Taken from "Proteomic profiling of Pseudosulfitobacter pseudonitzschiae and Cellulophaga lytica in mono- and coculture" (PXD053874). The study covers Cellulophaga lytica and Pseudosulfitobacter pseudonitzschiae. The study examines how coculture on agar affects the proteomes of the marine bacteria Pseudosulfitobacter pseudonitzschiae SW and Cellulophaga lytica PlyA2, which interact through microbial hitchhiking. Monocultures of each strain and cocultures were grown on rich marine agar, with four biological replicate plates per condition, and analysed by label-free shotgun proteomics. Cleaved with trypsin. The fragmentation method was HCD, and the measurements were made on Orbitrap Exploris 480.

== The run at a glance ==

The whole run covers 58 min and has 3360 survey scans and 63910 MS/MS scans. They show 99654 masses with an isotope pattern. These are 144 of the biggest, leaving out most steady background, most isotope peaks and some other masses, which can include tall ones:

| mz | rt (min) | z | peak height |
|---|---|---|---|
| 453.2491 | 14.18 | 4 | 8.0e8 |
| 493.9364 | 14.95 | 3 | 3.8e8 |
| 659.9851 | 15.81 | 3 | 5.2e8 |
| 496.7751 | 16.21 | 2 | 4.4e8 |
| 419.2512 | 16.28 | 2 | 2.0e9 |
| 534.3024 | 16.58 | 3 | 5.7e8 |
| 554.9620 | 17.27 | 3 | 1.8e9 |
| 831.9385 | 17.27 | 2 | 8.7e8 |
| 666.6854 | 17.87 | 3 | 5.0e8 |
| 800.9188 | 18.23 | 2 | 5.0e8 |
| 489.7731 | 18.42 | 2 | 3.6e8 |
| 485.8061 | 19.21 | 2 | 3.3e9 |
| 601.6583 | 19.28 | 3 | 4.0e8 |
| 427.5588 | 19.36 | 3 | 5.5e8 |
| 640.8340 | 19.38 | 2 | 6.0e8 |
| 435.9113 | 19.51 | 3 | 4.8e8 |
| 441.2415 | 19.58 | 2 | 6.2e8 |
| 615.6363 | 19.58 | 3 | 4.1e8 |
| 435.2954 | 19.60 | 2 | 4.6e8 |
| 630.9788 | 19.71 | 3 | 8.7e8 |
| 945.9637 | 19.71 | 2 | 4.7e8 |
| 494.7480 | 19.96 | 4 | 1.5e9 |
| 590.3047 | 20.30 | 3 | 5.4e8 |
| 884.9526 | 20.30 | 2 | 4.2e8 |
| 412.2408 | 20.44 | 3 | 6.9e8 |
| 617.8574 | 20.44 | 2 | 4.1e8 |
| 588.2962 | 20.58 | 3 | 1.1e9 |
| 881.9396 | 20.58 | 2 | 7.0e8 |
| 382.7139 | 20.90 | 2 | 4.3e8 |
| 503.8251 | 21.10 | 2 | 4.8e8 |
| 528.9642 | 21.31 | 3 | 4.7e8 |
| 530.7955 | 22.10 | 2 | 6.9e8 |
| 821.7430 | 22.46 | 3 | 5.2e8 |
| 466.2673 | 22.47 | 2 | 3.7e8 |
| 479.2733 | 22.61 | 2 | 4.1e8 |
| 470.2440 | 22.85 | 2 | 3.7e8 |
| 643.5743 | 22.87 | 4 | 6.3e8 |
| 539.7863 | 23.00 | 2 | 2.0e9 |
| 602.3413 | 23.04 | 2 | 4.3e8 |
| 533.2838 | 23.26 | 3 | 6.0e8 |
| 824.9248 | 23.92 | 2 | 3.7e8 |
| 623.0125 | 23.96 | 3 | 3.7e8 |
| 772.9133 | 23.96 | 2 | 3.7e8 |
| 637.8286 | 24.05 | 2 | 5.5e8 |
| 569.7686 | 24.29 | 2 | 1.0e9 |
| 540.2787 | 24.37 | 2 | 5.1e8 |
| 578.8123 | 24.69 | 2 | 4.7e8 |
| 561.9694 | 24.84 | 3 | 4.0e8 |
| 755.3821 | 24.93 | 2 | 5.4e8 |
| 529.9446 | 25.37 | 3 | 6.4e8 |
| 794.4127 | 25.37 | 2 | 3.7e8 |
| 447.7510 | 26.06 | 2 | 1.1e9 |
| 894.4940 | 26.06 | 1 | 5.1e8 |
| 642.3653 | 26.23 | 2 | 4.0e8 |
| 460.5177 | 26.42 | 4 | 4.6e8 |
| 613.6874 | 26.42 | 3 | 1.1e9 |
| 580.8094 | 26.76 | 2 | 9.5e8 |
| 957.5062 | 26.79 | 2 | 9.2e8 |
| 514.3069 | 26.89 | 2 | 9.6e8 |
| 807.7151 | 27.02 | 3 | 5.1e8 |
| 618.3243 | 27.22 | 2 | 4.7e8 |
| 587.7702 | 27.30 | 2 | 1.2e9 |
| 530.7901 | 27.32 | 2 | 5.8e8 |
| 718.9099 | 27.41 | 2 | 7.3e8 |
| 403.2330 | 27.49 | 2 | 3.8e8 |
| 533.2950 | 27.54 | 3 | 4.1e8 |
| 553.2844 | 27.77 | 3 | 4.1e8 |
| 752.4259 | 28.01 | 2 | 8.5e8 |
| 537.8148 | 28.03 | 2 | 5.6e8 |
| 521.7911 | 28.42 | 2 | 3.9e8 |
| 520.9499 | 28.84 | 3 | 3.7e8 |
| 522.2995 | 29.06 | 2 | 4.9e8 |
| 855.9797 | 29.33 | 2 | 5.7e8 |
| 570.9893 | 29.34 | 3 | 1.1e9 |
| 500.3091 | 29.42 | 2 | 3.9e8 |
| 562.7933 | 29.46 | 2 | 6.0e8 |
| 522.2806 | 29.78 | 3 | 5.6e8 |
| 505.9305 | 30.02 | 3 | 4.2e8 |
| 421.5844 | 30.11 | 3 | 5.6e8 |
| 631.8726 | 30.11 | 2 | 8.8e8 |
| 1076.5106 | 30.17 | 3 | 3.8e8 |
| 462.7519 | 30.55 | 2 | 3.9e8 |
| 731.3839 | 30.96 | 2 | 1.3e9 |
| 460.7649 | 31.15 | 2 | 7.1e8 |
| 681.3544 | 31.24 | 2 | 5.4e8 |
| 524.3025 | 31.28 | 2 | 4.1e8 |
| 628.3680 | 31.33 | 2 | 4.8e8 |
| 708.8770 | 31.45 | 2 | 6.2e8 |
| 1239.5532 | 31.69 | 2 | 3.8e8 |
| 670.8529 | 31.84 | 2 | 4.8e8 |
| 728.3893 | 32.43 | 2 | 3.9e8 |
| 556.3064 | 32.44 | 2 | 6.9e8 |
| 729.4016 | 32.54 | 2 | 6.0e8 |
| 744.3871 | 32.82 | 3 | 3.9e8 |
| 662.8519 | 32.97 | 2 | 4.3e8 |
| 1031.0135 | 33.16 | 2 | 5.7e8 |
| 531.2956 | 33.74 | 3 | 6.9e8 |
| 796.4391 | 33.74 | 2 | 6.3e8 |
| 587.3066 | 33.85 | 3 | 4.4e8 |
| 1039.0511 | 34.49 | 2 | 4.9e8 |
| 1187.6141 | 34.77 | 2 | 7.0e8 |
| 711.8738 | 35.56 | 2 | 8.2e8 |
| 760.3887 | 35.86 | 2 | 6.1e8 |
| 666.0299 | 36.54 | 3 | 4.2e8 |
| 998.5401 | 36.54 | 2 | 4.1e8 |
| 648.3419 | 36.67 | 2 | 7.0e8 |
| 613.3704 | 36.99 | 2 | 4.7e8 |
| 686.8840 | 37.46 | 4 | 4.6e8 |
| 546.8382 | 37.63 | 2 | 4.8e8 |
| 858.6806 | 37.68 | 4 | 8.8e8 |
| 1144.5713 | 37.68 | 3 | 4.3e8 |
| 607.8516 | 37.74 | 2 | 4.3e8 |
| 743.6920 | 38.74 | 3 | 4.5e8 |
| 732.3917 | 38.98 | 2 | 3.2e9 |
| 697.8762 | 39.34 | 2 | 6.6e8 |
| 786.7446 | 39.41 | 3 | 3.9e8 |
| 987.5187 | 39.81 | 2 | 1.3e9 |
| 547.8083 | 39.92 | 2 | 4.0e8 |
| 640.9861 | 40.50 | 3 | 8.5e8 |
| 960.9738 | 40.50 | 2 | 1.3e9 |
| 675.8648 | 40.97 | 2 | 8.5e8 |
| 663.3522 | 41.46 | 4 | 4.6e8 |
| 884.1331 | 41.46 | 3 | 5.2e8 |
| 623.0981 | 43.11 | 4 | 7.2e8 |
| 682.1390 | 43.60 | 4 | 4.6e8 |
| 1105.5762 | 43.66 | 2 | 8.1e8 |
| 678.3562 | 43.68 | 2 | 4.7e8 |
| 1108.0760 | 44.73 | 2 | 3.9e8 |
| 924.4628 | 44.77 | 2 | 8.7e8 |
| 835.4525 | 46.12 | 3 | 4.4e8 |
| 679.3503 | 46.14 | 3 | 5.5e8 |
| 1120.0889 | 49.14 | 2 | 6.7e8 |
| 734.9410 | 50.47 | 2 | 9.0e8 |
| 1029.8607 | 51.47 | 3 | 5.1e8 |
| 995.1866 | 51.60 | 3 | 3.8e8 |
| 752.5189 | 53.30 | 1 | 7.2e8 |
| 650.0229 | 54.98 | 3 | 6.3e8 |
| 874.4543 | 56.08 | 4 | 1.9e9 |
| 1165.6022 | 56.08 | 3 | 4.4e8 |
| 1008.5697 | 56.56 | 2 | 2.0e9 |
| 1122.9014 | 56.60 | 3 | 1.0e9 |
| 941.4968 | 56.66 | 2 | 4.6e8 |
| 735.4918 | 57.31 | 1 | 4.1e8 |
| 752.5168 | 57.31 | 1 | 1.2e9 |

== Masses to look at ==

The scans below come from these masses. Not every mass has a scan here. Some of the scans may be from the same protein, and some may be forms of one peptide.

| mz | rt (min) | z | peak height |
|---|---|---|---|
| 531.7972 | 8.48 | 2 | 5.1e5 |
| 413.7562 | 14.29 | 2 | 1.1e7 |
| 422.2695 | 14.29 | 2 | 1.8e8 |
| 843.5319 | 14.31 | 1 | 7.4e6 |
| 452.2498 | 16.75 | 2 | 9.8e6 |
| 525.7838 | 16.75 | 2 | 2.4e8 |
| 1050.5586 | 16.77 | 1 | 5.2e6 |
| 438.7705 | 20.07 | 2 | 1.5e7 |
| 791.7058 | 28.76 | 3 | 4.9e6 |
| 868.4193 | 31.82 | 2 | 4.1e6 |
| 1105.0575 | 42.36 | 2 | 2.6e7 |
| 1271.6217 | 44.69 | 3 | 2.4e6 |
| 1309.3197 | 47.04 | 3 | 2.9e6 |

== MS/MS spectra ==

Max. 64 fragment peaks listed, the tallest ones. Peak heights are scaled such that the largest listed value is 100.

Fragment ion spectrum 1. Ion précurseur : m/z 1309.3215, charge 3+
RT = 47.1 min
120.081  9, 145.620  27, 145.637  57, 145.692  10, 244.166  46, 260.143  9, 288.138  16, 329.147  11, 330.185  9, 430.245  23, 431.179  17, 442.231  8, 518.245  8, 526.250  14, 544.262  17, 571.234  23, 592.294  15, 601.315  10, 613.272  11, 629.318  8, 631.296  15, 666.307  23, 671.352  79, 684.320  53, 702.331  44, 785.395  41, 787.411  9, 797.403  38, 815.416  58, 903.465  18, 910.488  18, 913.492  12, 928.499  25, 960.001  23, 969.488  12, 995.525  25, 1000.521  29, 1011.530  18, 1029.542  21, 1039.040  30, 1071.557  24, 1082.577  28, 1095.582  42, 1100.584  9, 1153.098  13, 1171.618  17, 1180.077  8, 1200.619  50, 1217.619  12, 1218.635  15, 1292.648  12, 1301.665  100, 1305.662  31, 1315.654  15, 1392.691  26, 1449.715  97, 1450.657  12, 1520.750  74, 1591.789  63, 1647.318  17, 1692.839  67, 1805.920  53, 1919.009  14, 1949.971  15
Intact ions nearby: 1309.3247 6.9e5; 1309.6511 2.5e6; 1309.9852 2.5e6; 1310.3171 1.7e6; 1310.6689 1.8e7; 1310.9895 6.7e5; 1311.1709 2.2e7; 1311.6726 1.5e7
Fragment annotation: 592.294: y6, 1200.619: y12, 1315.654: y13 +D, 288.138: b2 +IC[+71.0371], 787.411: y8-NH3, 518.245: b4-H2O, 260.143: a2, 120.081: imm. F
Likeliest peptide: IC[+71.0371]FTVADNAIAQAGDREFYIEVLDPQGNVLGEGTTK [60%]
Source protein: Chromosome partitioning protein ParA (Celly_2706, F0RAG0), if the peptide is right

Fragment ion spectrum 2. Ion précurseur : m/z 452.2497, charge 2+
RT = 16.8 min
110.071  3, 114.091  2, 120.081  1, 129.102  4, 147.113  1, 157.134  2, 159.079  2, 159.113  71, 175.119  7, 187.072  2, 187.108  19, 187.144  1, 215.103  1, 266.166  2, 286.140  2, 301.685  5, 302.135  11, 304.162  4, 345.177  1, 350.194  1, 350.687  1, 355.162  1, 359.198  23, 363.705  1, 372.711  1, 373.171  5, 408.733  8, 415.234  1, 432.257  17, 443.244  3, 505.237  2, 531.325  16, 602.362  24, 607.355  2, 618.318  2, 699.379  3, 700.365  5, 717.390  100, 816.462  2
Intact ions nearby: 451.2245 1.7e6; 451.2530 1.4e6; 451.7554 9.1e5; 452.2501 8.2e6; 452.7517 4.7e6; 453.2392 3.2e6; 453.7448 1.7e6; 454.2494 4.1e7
Fragment annotation: 175.119: y1 +R, 304.162: y2 +E, 432.257: y3 +K, 531.325: y4 +V, 266.166: y4++, 602.362: y5 +A, 301.685: y5++, 717.390: y6 +D, 359.198: y6++, 816.462: y7 +V, 408.733: y7++, 187.108: b2 +SV, 302.135: b3 +D, 373.171: b4 +A, 415.234: y3-NH3, 699.379: y6-H2O, 700.365: y6-NH3, 350.194: y6-H2O++, 350.687: y6-NH3++, 355.162: b4-H2O, 159.113: a2, 345.177: a4, 443.244: precursor-H2O++, 187.072: internal-DA, 215.103: internal-VD, 286.140: internal-VDA
Likeliest peptide: SVDAVKER [99%]
Source protein: Chromosome partitioning protein ParA (Celly_2706, F0RAG0)

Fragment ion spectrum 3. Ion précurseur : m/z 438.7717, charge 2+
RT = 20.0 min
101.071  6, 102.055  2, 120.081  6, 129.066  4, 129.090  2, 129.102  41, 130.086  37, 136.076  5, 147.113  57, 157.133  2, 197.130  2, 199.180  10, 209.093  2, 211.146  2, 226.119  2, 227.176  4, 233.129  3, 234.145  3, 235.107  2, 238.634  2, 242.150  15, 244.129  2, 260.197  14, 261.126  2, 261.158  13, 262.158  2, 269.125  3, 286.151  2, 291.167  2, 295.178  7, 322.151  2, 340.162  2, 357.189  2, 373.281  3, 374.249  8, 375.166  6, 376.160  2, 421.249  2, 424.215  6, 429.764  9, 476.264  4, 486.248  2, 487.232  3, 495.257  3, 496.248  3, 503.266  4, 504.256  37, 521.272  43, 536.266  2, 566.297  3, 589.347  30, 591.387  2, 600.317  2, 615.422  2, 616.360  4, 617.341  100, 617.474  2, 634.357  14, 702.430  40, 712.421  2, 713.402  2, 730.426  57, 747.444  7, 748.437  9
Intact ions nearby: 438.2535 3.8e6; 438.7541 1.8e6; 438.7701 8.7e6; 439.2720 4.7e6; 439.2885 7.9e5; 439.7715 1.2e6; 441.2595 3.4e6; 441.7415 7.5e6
Fragment annotation: 147.113: y1 +K, 260.197: y2 +L, 373.281: y3 +L, 591.387: y5 +AF, 374.249: y6++ +R, 286.151: b2 +ER, 357.189: b3 +A, 504.256: b4 +F, 617.341: b5 +L, 730.426: b6 +L, 129.102: y1-H2O, 130.086: y1-NH3, 269.125: b2-NH3, 340.162: b3-NH3, 486.248: b4-H2O, 487.232: b4-NH3, 600.317: b5-NH3, 712.421: b6-H2O, 713.402: b6-NH3, 102.055: a1, 476.264: a4, 589.347: a5, 702.430: a6, 429.764: precursor-H2O++, 199.180: internal-LL-CO, 227.176: internal-LL, 120.081: imm. F
Likeliest peptide: ERAFLLK [95%]
Source protein: Chromosome partitioning protein ParA (Celly_2706, F0RAG0)
Further peaks fit a co-eluting peptide: GAILPYNK (2+, m/z 438.25): 129.066: b2, 242.150: b3, 261.158: y2, 521.272: y4, 634.357: y5, 747.444: y6

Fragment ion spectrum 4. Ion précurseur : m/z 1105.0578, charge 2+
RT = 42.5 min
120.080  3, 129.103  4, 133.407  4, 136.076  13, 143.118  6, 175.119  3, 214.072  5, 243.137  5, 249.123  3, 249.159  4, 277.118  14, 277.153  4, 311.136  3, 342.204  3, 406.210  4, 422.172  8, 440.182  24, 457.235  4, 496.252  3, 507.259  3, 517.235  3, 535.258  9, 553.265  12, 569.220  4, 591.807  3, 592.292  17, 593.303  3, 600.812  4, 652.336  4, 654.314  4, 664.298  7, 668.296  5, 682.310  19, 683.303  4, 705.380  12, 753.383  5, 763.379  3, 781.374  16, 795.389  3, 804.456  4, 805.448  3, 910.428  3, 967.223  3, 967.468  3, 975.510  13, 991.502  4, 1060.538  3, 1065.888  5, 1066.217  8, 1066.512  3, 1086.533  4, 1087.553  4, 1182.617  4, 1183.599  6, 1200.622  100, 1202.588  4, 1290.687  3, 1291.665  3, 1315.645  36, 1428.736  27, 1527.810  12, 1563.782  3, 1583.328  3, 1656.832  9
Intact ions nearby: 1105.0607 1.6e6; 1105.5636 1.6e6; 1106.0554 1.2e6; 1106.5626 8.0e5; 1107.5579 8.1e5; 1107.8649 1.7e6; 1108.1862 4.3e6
Fragment annotation: 592.292: y6, 705.380: y7 +L, 804.456: y8 +V, 975.510: y10 +GN, 1200.622: y12 +PQ, 600.812: y12++, 1315.645: y13 +D, 1428.736: y14 +L, 1527.810: y15 +V, 1656.832: y16 +E, 277.118: b2 +EF, 440.182: b3 +Y, 553.265: b4 +I, 682.310: b5 +E, 781.374: b6 +V, 129.103: y1-H2O, 1086.533: y11-NH3, 1182.617: y12-H2O, 1183.599: y12-NH3, 591.807: y12-H2O++, 422.172: b3-H2O, 535.258: b4-H2O, 664.298: b5-H2O, 249.123: a2, 654.314: a5, 753.383: a6, 249.159: internal-YI-CO, 277.153: internal-YI, 342.204: internal-IEV, 496.252: internal-PQGNV, 120.080: imm. F, 136.076: imm. Y
Likeliest peptide: EFYIEVLDPQGNVLGEGTTK [99%]
Source protein: Chromosome partitioning protein ParA (Celly_2706, F0RAG0)

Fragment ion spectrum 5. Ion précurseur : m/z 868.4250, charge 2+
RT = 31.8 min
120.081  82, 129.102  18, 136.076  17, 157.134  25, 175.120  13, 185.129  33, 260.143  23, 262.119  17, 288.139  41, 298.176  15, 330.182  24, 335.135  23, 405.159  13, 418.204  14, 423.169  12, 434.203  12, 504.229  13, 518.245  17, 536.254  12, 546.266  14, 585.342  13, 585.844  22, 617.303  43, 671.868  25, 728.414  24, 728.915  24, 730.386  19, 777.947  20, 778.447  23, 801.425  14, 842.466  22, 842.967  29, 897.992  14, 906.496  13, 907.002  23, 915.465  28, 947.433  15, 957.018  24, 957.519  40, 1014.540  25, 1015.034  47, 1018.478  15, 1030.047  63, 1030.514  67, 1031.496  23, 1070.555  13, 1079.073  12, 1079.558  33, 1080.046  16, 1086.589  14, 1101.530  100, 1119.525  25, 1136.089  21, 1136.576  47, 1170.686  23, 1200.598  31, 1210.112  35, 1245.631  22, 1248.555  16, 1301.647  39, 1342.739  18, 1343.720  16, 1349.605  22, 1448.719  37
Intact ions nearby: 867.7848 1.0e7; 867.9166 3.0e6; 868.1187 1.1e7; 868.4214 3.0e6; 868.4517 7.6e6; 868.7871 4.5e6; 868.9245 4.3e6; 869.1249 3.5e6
Fragment annotation: 175.120: y1 +R, 418.204: y4 +AGD, 546.266: y5 +Q, 617.303: y6 +A, 730.386: y7 +I, 801.425: y8 +A, 915.465: y9 +N, 1101.530: y11 +AD, 1200.598: y12 +V, 1301.647: y13 +T, 1448.719: y14 +F, 288.139: b2 +IC[+71.0371], 536.254: b4 +FT, 518.245: b4-H2O, 260.143: a2, 405.159: internal-C[+71.0371]FT-H2O, 423.169: internal-C[+71.0371]FT, 120.081: imm. F
Likeliest peptide: IC[+71.0371]FTVADNAIAQAGDR [90%]
Source protein: Chromosome partitioning protein ParA (Celly_2706, F0RAG0)

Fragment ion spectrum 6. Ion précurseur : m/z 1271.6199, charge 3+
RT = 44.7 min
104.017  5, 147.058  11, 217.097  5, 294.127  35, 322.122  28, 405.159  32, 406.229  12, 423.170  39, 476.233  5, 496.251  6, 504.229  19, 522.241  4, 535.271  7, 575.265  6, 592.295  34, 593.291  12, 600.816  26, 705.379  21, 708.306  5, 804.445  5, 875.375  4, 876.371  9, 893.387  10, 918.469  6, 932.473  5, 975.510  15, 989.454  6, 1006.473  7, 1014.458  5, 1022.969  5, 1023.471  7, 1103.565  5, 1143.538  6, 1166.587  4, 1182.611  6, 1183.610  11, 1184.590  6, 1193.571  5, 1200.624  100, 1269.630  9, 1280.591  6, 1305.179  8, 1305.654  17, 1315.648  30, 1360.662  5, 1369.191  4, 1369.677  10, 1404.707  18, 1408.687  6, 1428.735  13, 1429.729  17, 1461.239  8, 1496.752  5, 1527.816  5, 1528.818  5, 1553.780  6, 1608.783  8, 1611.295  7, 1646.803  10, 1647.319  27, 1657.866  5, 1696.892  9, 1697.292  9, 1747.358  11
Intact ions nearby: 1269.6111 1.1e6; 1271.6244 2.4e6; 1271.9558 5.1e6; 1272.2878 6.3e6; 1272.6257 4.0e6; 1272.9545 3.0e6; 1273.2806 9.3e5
Relative to scan 4, this peptide measures about 1603.74 Da heavier. Recurring here: that scan's y7, y8, y10, y12, y12++, y13, y14 and y15.
Fragment annotation: 406.229: y4, 535.271: y5 +E, 592.295: y6 +G, 705.379: y7 +L, 804.445: y8 +V, 975.510: y10 +GN, 1103.565: y11 +Q, 1200.624: y12 +P, 600.816: y12++, 1315.648: y13 +D, 1428.735: y14 +L, 1527.816: y15 +V, 322.122: b2 +C[+71.0371]F, 423.170: b3 +T, 522.241: b4 +V, 708.306: b6 +AD, 893.387: b8 +NA, 1006.473: b9 +I, 1143.538: b20++, 1611.295: b29++, 1182.611: y12-H2O, 1183.610: y12-NH3, 405.159: b3-H2O, 504.229: b4-H2O, 575.265: b5-H2O, 875.375: b8-H2O, 876.371: b8-NH3, 989.454: b9-NH3, 147.058: a1, 294.127: a2, 496.251: internal-PQGNV, 1429.729: y14 iso1, 1528.818: y15 iso1
Likeliest peptide: C[+71.0371]FTVADNAIAQAGDREFYIEVLDPQGNVLGEGTTK [90%]
Source protein: Chromosome partitioning protein ParA (Celly_2706, F0RAG0)

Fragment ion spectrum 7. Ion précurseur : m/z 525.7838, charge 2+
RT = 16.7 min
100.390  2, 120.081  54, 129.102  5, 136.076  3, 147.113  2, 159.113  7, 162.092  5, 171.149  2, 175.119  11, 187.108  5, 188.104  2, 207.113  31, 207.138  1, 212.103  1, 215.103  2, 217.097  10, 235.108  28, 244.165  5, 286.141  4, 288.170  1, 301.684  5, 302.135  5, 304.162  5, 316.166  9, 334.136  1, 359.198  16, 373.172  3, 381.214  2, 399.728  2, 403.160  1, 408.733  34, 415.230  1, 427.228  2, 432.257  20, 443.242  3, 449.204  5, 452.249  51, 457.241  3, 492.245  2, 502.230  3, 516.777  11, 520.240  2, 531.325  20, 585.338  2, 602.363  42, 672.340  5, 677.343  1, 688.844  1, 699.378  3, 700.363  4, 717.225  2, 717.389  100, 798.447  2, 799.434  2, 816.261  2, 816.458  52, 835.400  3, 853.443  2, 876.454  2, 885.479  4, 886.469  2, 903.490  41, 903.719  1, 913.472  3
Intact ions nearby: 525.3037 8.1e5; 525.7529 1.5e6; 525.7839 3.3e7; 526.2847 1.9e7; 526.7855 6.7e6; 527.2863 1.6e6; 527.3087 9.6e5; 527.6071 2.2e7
Relative to scan 2, the neutral mass is about 147.07 Da heavier. The two peak together, so the shorter may have broken off the longer in the ion source. Shared peaks include that scan's y3, y4, y5, y5++, y6, y6++, y7 and y7++. Shifted by that mass: scan 2's b3 to 449.204 (b4 here), b4 to 520.240 (b5 here).
Fragment annotation: 175.119: y1 +R, 304.162: y2 +E, 432.257: y3 +K, 531.325: y4 +V, 602.363: y5 +A, 301.684: y5++, 717.389: y6 +D, 359.198: y6++, 816.458: y7 +V, 408.733: y7++, 903.490: y8 +S, 452.249: y8++, 235.108: b2 +FS, 449.204: b4 +VD, 520.240: b5 +A, 876.454: b8 +VKE, 415.230: y3-NH3, 585.338: y5-NH3, 699.378: y6-H2O, 700.363: y6-NH3, 798.447: y7-H2O, 799.434: y7-NH3, 399.728: y7-H2O++, 885.479: y8-H2O, 886.469: y8-NH3, 443.242: y8-H2O++, 217.097: b2-H2O, 316.166: b3-H2O, 502.230: b5-H2O, 207.113: a2, 492.245: a5, 516.777: precursor-H2O++, 159.113: internal-SV-CO, 187.108: internal-SV, 215.103: internal-VD, 286.141: internal-VDA, 302.135: internal-SVD, 373.172: internal-SVDA, 120.081: imm. F
Likeliest peptide: FSVDAVKER [99%]
Source protein: Chromosome partitioning protein ParA (Celly_2706, F0RAG0)

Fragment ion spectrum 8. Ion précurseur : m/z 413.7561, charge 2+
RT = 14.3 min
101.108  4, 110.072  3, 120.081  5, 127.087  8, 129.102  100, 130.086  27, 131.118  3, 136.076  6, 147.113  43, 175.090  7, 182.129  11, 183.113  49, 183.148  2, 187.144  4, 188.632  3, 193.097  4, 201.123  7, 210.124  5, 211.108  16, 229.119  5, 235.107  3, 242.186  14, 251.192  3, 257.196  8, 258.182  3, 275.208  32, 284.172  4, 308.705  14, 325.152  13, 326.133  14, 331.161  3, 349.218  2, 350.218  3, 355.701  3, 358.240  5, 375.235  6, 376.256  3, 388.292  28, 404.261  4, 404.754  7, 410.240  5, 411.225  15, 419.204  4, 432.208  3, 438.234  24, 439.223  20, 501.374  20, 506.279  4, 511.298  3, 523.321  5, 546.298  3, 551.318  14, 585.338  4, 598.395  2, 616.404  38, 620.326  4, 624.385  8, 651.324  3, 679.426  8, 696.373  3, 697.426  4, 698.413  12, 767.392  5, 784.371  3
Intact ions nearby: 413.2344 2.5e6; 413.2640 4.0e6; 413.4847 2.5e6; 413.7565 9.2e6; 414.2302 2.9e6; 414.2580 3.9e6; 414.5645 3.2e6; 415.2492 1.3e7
Fragment annotation: 147.113: y1 +K, 275.208: y2 +K, 388.292: y3 +L, 501.374: y4 +L, 251.192: y4++, 616.404: y5 +D, 308.705: y5++, 358.240: y6++ +V, 211.108: b2 +[Gln->pyro-Glu]-QV, 326.133: b3 +D, 439.223: b4 +L, 129.102: y1-H2O, 130.086: y1-NH3, 257.196: y2-H2O, 258.182: y2-NH3, 598.395: y5-H2O, 193.097: b2-H2O, 183.113: a2, 411.225: a4, 404.754: precursor-H2O++, 201.123: internal-DL-CO, 229.119: internal-DL, 242.186: internal-LK, 101.108: imm. K
Likeliest peptide: [Gln->pyro-Glu]-QVDLLKK [99%]
Source protein: Chromosome partitioning protein ParA (Celly_2706, F0RAG0)

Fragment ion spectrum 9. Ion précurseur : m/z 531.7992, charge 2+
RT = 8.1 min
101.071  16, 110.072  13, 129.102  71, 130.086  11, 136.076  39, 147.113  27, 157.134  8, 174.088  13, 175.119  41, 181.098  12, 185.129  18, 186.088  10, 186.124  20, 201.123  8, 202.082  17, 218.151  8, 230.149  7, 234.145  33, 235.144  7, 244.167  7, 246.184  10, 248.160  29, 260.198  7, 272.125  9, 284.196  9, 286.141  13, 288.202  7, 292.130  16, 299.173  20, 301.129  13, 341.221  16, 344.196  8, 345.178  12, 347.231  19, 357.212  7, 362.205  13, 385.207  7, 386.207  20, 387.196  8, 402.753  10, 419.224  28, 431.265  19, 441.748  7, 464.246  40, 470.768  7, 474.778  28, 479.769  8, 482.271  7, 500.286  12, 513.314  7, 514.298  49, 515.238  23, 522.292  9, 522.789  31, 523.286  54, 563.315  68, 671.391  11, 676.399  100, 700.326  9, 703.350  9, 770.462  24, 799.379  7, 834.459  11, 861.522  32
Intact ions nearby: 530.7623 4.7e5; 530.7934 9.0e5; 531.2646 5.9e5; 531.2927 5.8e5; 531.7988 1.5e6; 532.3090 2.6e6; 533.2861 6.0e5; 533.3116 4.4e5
Fragment annotation: 175.119: y1 +R, 464.246: y4 +STT, 563.315: y5 +V, 676.399: y6 +L, 402.753: y7++ +K, 861.522: y8 +G, 431.265: y8++, 474.778: y9++ +S, 202.082: b2 +NS, 387.196: b4 +GK, 500.286: b5 +L, 482.271: b5-H2O, 174.088: a2, 522.789: precursor-H2O++, 523.286: precursor-NH3++
Likeliest peptide: NSGKLVSTTR [99%]
Source protein: Chromosome partitioning protein ParA (Celly_2706, F0RAG0)

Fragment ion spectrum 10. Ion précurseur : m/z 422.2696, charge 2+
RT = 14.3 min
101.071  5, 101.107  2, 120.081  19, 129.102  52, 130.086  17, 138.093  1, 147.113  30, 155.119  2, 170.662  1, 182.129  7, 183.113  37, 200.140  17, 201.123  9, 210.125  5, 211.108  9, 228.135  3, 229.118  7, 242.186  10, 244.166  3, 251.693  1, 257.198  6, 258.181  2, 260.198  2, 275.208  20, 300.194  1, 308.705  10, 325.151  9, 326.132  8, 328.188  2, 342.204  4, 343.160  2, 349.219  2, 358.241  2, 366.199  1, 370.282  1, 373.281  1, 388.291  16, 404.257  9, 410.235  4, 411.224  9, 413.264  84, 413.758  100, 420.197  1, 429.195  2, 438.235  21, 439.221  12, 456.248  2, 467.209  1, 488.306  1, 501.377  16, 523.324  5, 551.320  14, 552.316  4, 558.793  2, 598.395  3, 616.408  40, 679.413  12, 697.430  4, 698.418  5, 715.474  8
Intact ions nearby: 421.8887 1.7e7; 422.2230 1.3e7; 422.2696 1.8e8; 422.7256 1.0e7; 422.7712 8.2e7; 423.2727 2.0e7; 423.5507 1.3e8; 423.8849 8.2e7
Against scan 8, this peptide measures about 17.03 Da heavier. Shared peaks include that scan's y1, y2, y3, y4, y5, y5++ and y6++. Moved by the same mass: that scan's b2 to 228.135, b3 to 343.160, b4 to 456.248.
Fragment annotation: 147.113: y1 +K, 275.208: y2 +K, 388.291: y3 +L, 501.377: y4 +L, 616.408: y5 +D, 308.705: y5++, 715.474: y6 +V, 358.241: y6++, 228.135: b2 +QV, 343.160: b3 +D, 456.248: b4 +L, 697.430: b6 +LK, 349.219: b6++, 129.102: y1-H2O, 130.086: y1-NH3, 257.198: y2-H2O, 258.181: y2-NH3, 370.282: y3-H2O, 598.395: y5-H2O, 300.194: y5-NH3++, 210.125: b2-H2O, 211.108: b2-NH3, 325.151: b3-H2O, 326.132: b3-NH3, 438.235: b4-H2O, 439.221: b4-NH3, 551.320: b5-H2O, 679.413: b6-H2O, 101.071: a1, 200.140: a2, 413.264: precursor-H2O++, 413.758: precursor-NH3++, 201.123: internal-DL-CO, 229.118: internal-DL, 242.186: internal-LK, 328.188: internal-VDL, 342.204: internal-DLL, 101.107: imm. K
Likeliest peptide: QVDLLKK [99%]
Source protein: Chromosome partitioning protein ParA (Celly_2706, F0RAG0)

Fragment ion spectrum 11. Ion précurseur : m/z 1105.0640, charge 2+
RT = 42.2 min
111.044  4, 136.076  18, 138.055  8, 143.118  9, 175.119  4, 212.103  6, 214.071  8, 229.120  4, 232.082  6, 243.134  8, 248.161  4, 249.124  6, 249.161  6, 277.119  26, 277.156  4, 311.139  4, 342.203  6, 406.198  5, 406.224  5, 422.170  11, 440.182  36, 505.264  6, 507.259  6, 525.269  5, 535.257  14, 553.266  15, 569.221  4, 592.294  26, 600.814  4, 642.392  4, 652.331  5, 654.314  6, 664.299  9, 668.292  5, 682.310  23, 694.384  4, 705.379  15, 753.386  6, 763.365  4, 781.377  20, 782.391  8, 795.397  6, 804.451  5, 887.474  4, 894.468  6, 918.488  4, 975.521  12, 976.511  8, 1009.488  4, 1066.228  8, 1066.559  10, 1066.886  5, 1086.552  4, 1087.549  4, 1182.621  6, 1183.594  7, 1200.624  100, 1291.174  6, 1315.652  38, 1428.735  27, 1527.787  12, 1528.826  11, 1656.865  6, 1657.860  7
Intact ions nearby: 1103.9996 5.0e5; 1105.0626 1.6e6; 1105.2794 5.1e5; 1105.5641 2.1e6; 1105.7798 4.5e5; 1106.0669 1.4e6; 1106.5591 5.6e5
Same precursor as scan 4 and at about the same time. Recurring here: scan 4's y8, y10, y12, y12++, y13, y14, y15 and y16.
Fragment annotation: 248.161: y2 +TK, 406.224: y4 +GT, 592.294: y6 +GE, 705.379: y7 +L, 804.451: y8 +V, 918.488: y9 +N, 975.521: y10 +G, 1200.624: y12 +PQ, 600.814: y12++, 1315.652: y13 +D, 1428.735: y14 +L, 1527.787: y15 +V, 1656.865: y16 +E, 277.119: b2 +EF, 440.182: b3 +Y, 553.266: b4 +I, 682.310: b5 +E, 781.377: b6 +V, 894.468: b7 +L, 1009.488: b8 +D, 1086.552: y11-NH3, 1182.621: y12-H2O, 1183.594: y12-NH3, 422.170: b3-H2O, 535.257: b4-H2O, 664.299: b5-H2O, 763.365: b6-H2O, 249.124: a2, 525.269: a4, 654.314: a5, 753.386: a6, 229.120: internal-EV, 243.134: internal-IE, 249.161: internal-YI-CO, 277.156: internal-YI, 311.139: internal-FY, 342.203: internal-IEV, 406.198: internal-YIE, 505.264: internal-YIEV, 136.076: imm. Y, 1087.549: y11-NH3 iso1, 1657.860: y16 iso1
Likeliest peptide: EFYIEVLDPQGNVLGEGTTK [90%]
Source protein: Chromosome partitioning protein ParA (Celly_2706, F0RAG0)

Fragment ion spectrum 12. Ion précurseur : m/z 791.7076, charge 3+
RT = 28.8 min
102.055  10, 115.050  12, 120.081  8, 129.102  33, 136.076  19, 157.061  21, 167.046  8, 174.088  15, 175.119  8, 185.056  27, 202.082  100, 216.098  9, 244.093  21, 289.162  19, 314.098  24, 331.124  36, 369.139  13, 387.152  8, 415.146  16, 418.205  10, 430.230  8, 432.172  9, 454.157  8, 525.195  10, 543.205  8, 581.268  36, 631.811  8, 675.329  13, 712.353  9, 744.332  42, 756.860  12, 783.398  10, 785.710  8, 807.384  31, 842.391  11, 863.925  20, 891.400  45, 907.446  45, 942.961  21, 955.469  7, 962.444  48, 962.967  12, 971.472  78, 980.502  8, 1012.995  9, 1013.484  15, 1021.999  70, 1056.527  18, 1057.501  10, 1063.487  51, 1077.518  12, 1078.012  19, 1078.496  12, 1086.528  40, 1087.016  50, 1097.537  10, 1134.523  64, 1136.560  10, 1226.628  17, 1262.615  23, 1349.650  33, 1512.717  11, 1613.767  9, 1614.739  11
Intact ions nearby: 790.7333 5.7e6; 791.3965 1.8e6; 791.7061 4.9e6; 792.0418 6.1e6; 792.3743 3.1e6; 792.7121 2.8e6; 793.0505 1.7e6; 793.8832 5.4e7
Fragment annotation: 175.119: y1 +R, 289.162: y2 +N, 418.205: y3 +E, 581.268: y4 +Y, 744.332: y5 +Y, 891.400: y6 +F, 962.444: y7 +A, 1063.487: y8 +T, 1134.523: y9 +A, 1262.615: y10 +K, 631.811: y10++, 1349.650: y11 +S, 675.329: y11++, 1512.717: y12 +Y, 756.860: y12++, 1613.767: y13 +T, 807.384: y13++, 863.925: y14++ +L, 907.446: y15++ +S, 942.961: y16++ +A, 971.472: y17++ +G, 1021.999: y18++ +T, 202.082: b2 +SN, 331.124: b3 +E, 432.172: b4 +T, 962.967: y17-NH3++, 1012.995: y18-H2O++, 1013.484: y18-NH3++, 1077.518: y19-H2O++, 1078.012: y19-NH3++, 185.056: b2-NH3, 314.098: b3-NH3, 415.146: b4-NH3, 543.205: b6-NH3, 174.088: a2, 785.710: precursor-H2O+++, 216.098: internal-GAS, 244.093: internal-NE, 102.055: imm. E, 120.081: imm. F, 136.076: imm. Y
Likeliest peptide: SNETGASLTYSKATAFYYENR [99%]
Source protein: Chromosome partitioning protein ParA (Celly_2706, F0RAG0)

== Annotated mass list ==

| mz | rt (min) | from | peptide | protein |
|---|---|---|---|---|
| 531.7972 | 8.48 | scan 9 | NSGKLVSTTR | Chromosome partitioning protein ParA (F0RAG0) |
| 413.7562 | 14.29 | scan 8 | [Gln->pyro-Glu]-QVDLLKK | Chromosome partitioning protein ParA (F0RAG0) |
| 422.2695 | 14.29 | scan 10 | QVDLLKK | Chromosome partitioning protein ParA (F0RAG0) |
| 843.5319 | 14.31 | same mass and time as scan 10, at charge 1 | QVDLLKK | Chromosome partitioning protein ParA (F0RAG0) |
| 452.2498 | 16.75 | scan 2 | SVDAVKER | Chromosome partitioning protein ParA (F0RAG0) |
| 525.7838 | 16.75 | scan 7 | FSVDAVKER | Chromosome partitioning protein ParA (F0RAG0) |
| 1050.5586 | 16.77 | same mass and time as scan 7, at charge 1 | FSVDAVKER | Chromosome partitioning protein ParA (F0RAG0) |
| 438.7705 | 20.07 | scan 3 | ERAFLLK | Chromosome partitioning protein ParA (F0RAG0) |
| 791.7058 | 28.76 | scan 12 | SNETGASLTYSKATAFYYENR | Chromosome partitioning protein ParA (F0RAG0) |
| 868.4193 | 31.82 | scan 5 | IC[+71.0371]FTVADNAIAQAGDR | Chromosome partitioning protein ParA (F0RAG0) |
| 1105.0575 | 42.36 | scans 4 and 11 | EFYIEVLDPQGNVLGEGTTK | Chromosome partitioning protein ParA (F0RAG0) |
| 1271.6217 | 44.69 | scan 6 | C[+71.0371]FTVADNAIAQAGDREFYIEVLDPQGNVLGEGTTK | Chromosome partitioning protein ParA (F0RAG0) |
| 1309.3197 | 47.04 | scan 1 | IC[+71.0371]FTVADNAIAQAGDREFYIEVLDPQGNVLGEGTTK (uncertain) | Chromosome partitioning protein ParA (F0RAG0), if the peptide is right |

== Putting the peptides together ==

- Scans 2, 3, 4, 5, 6, 7, 8, 9, 10, 11 and 12: 9 peptides of Chromosome partitioning protein ParA (Celly_2706, F0RAG0). These scans cover residues 104-117, 172-190 and 199-255 of its 295 residues. Scan 1 may belong here too.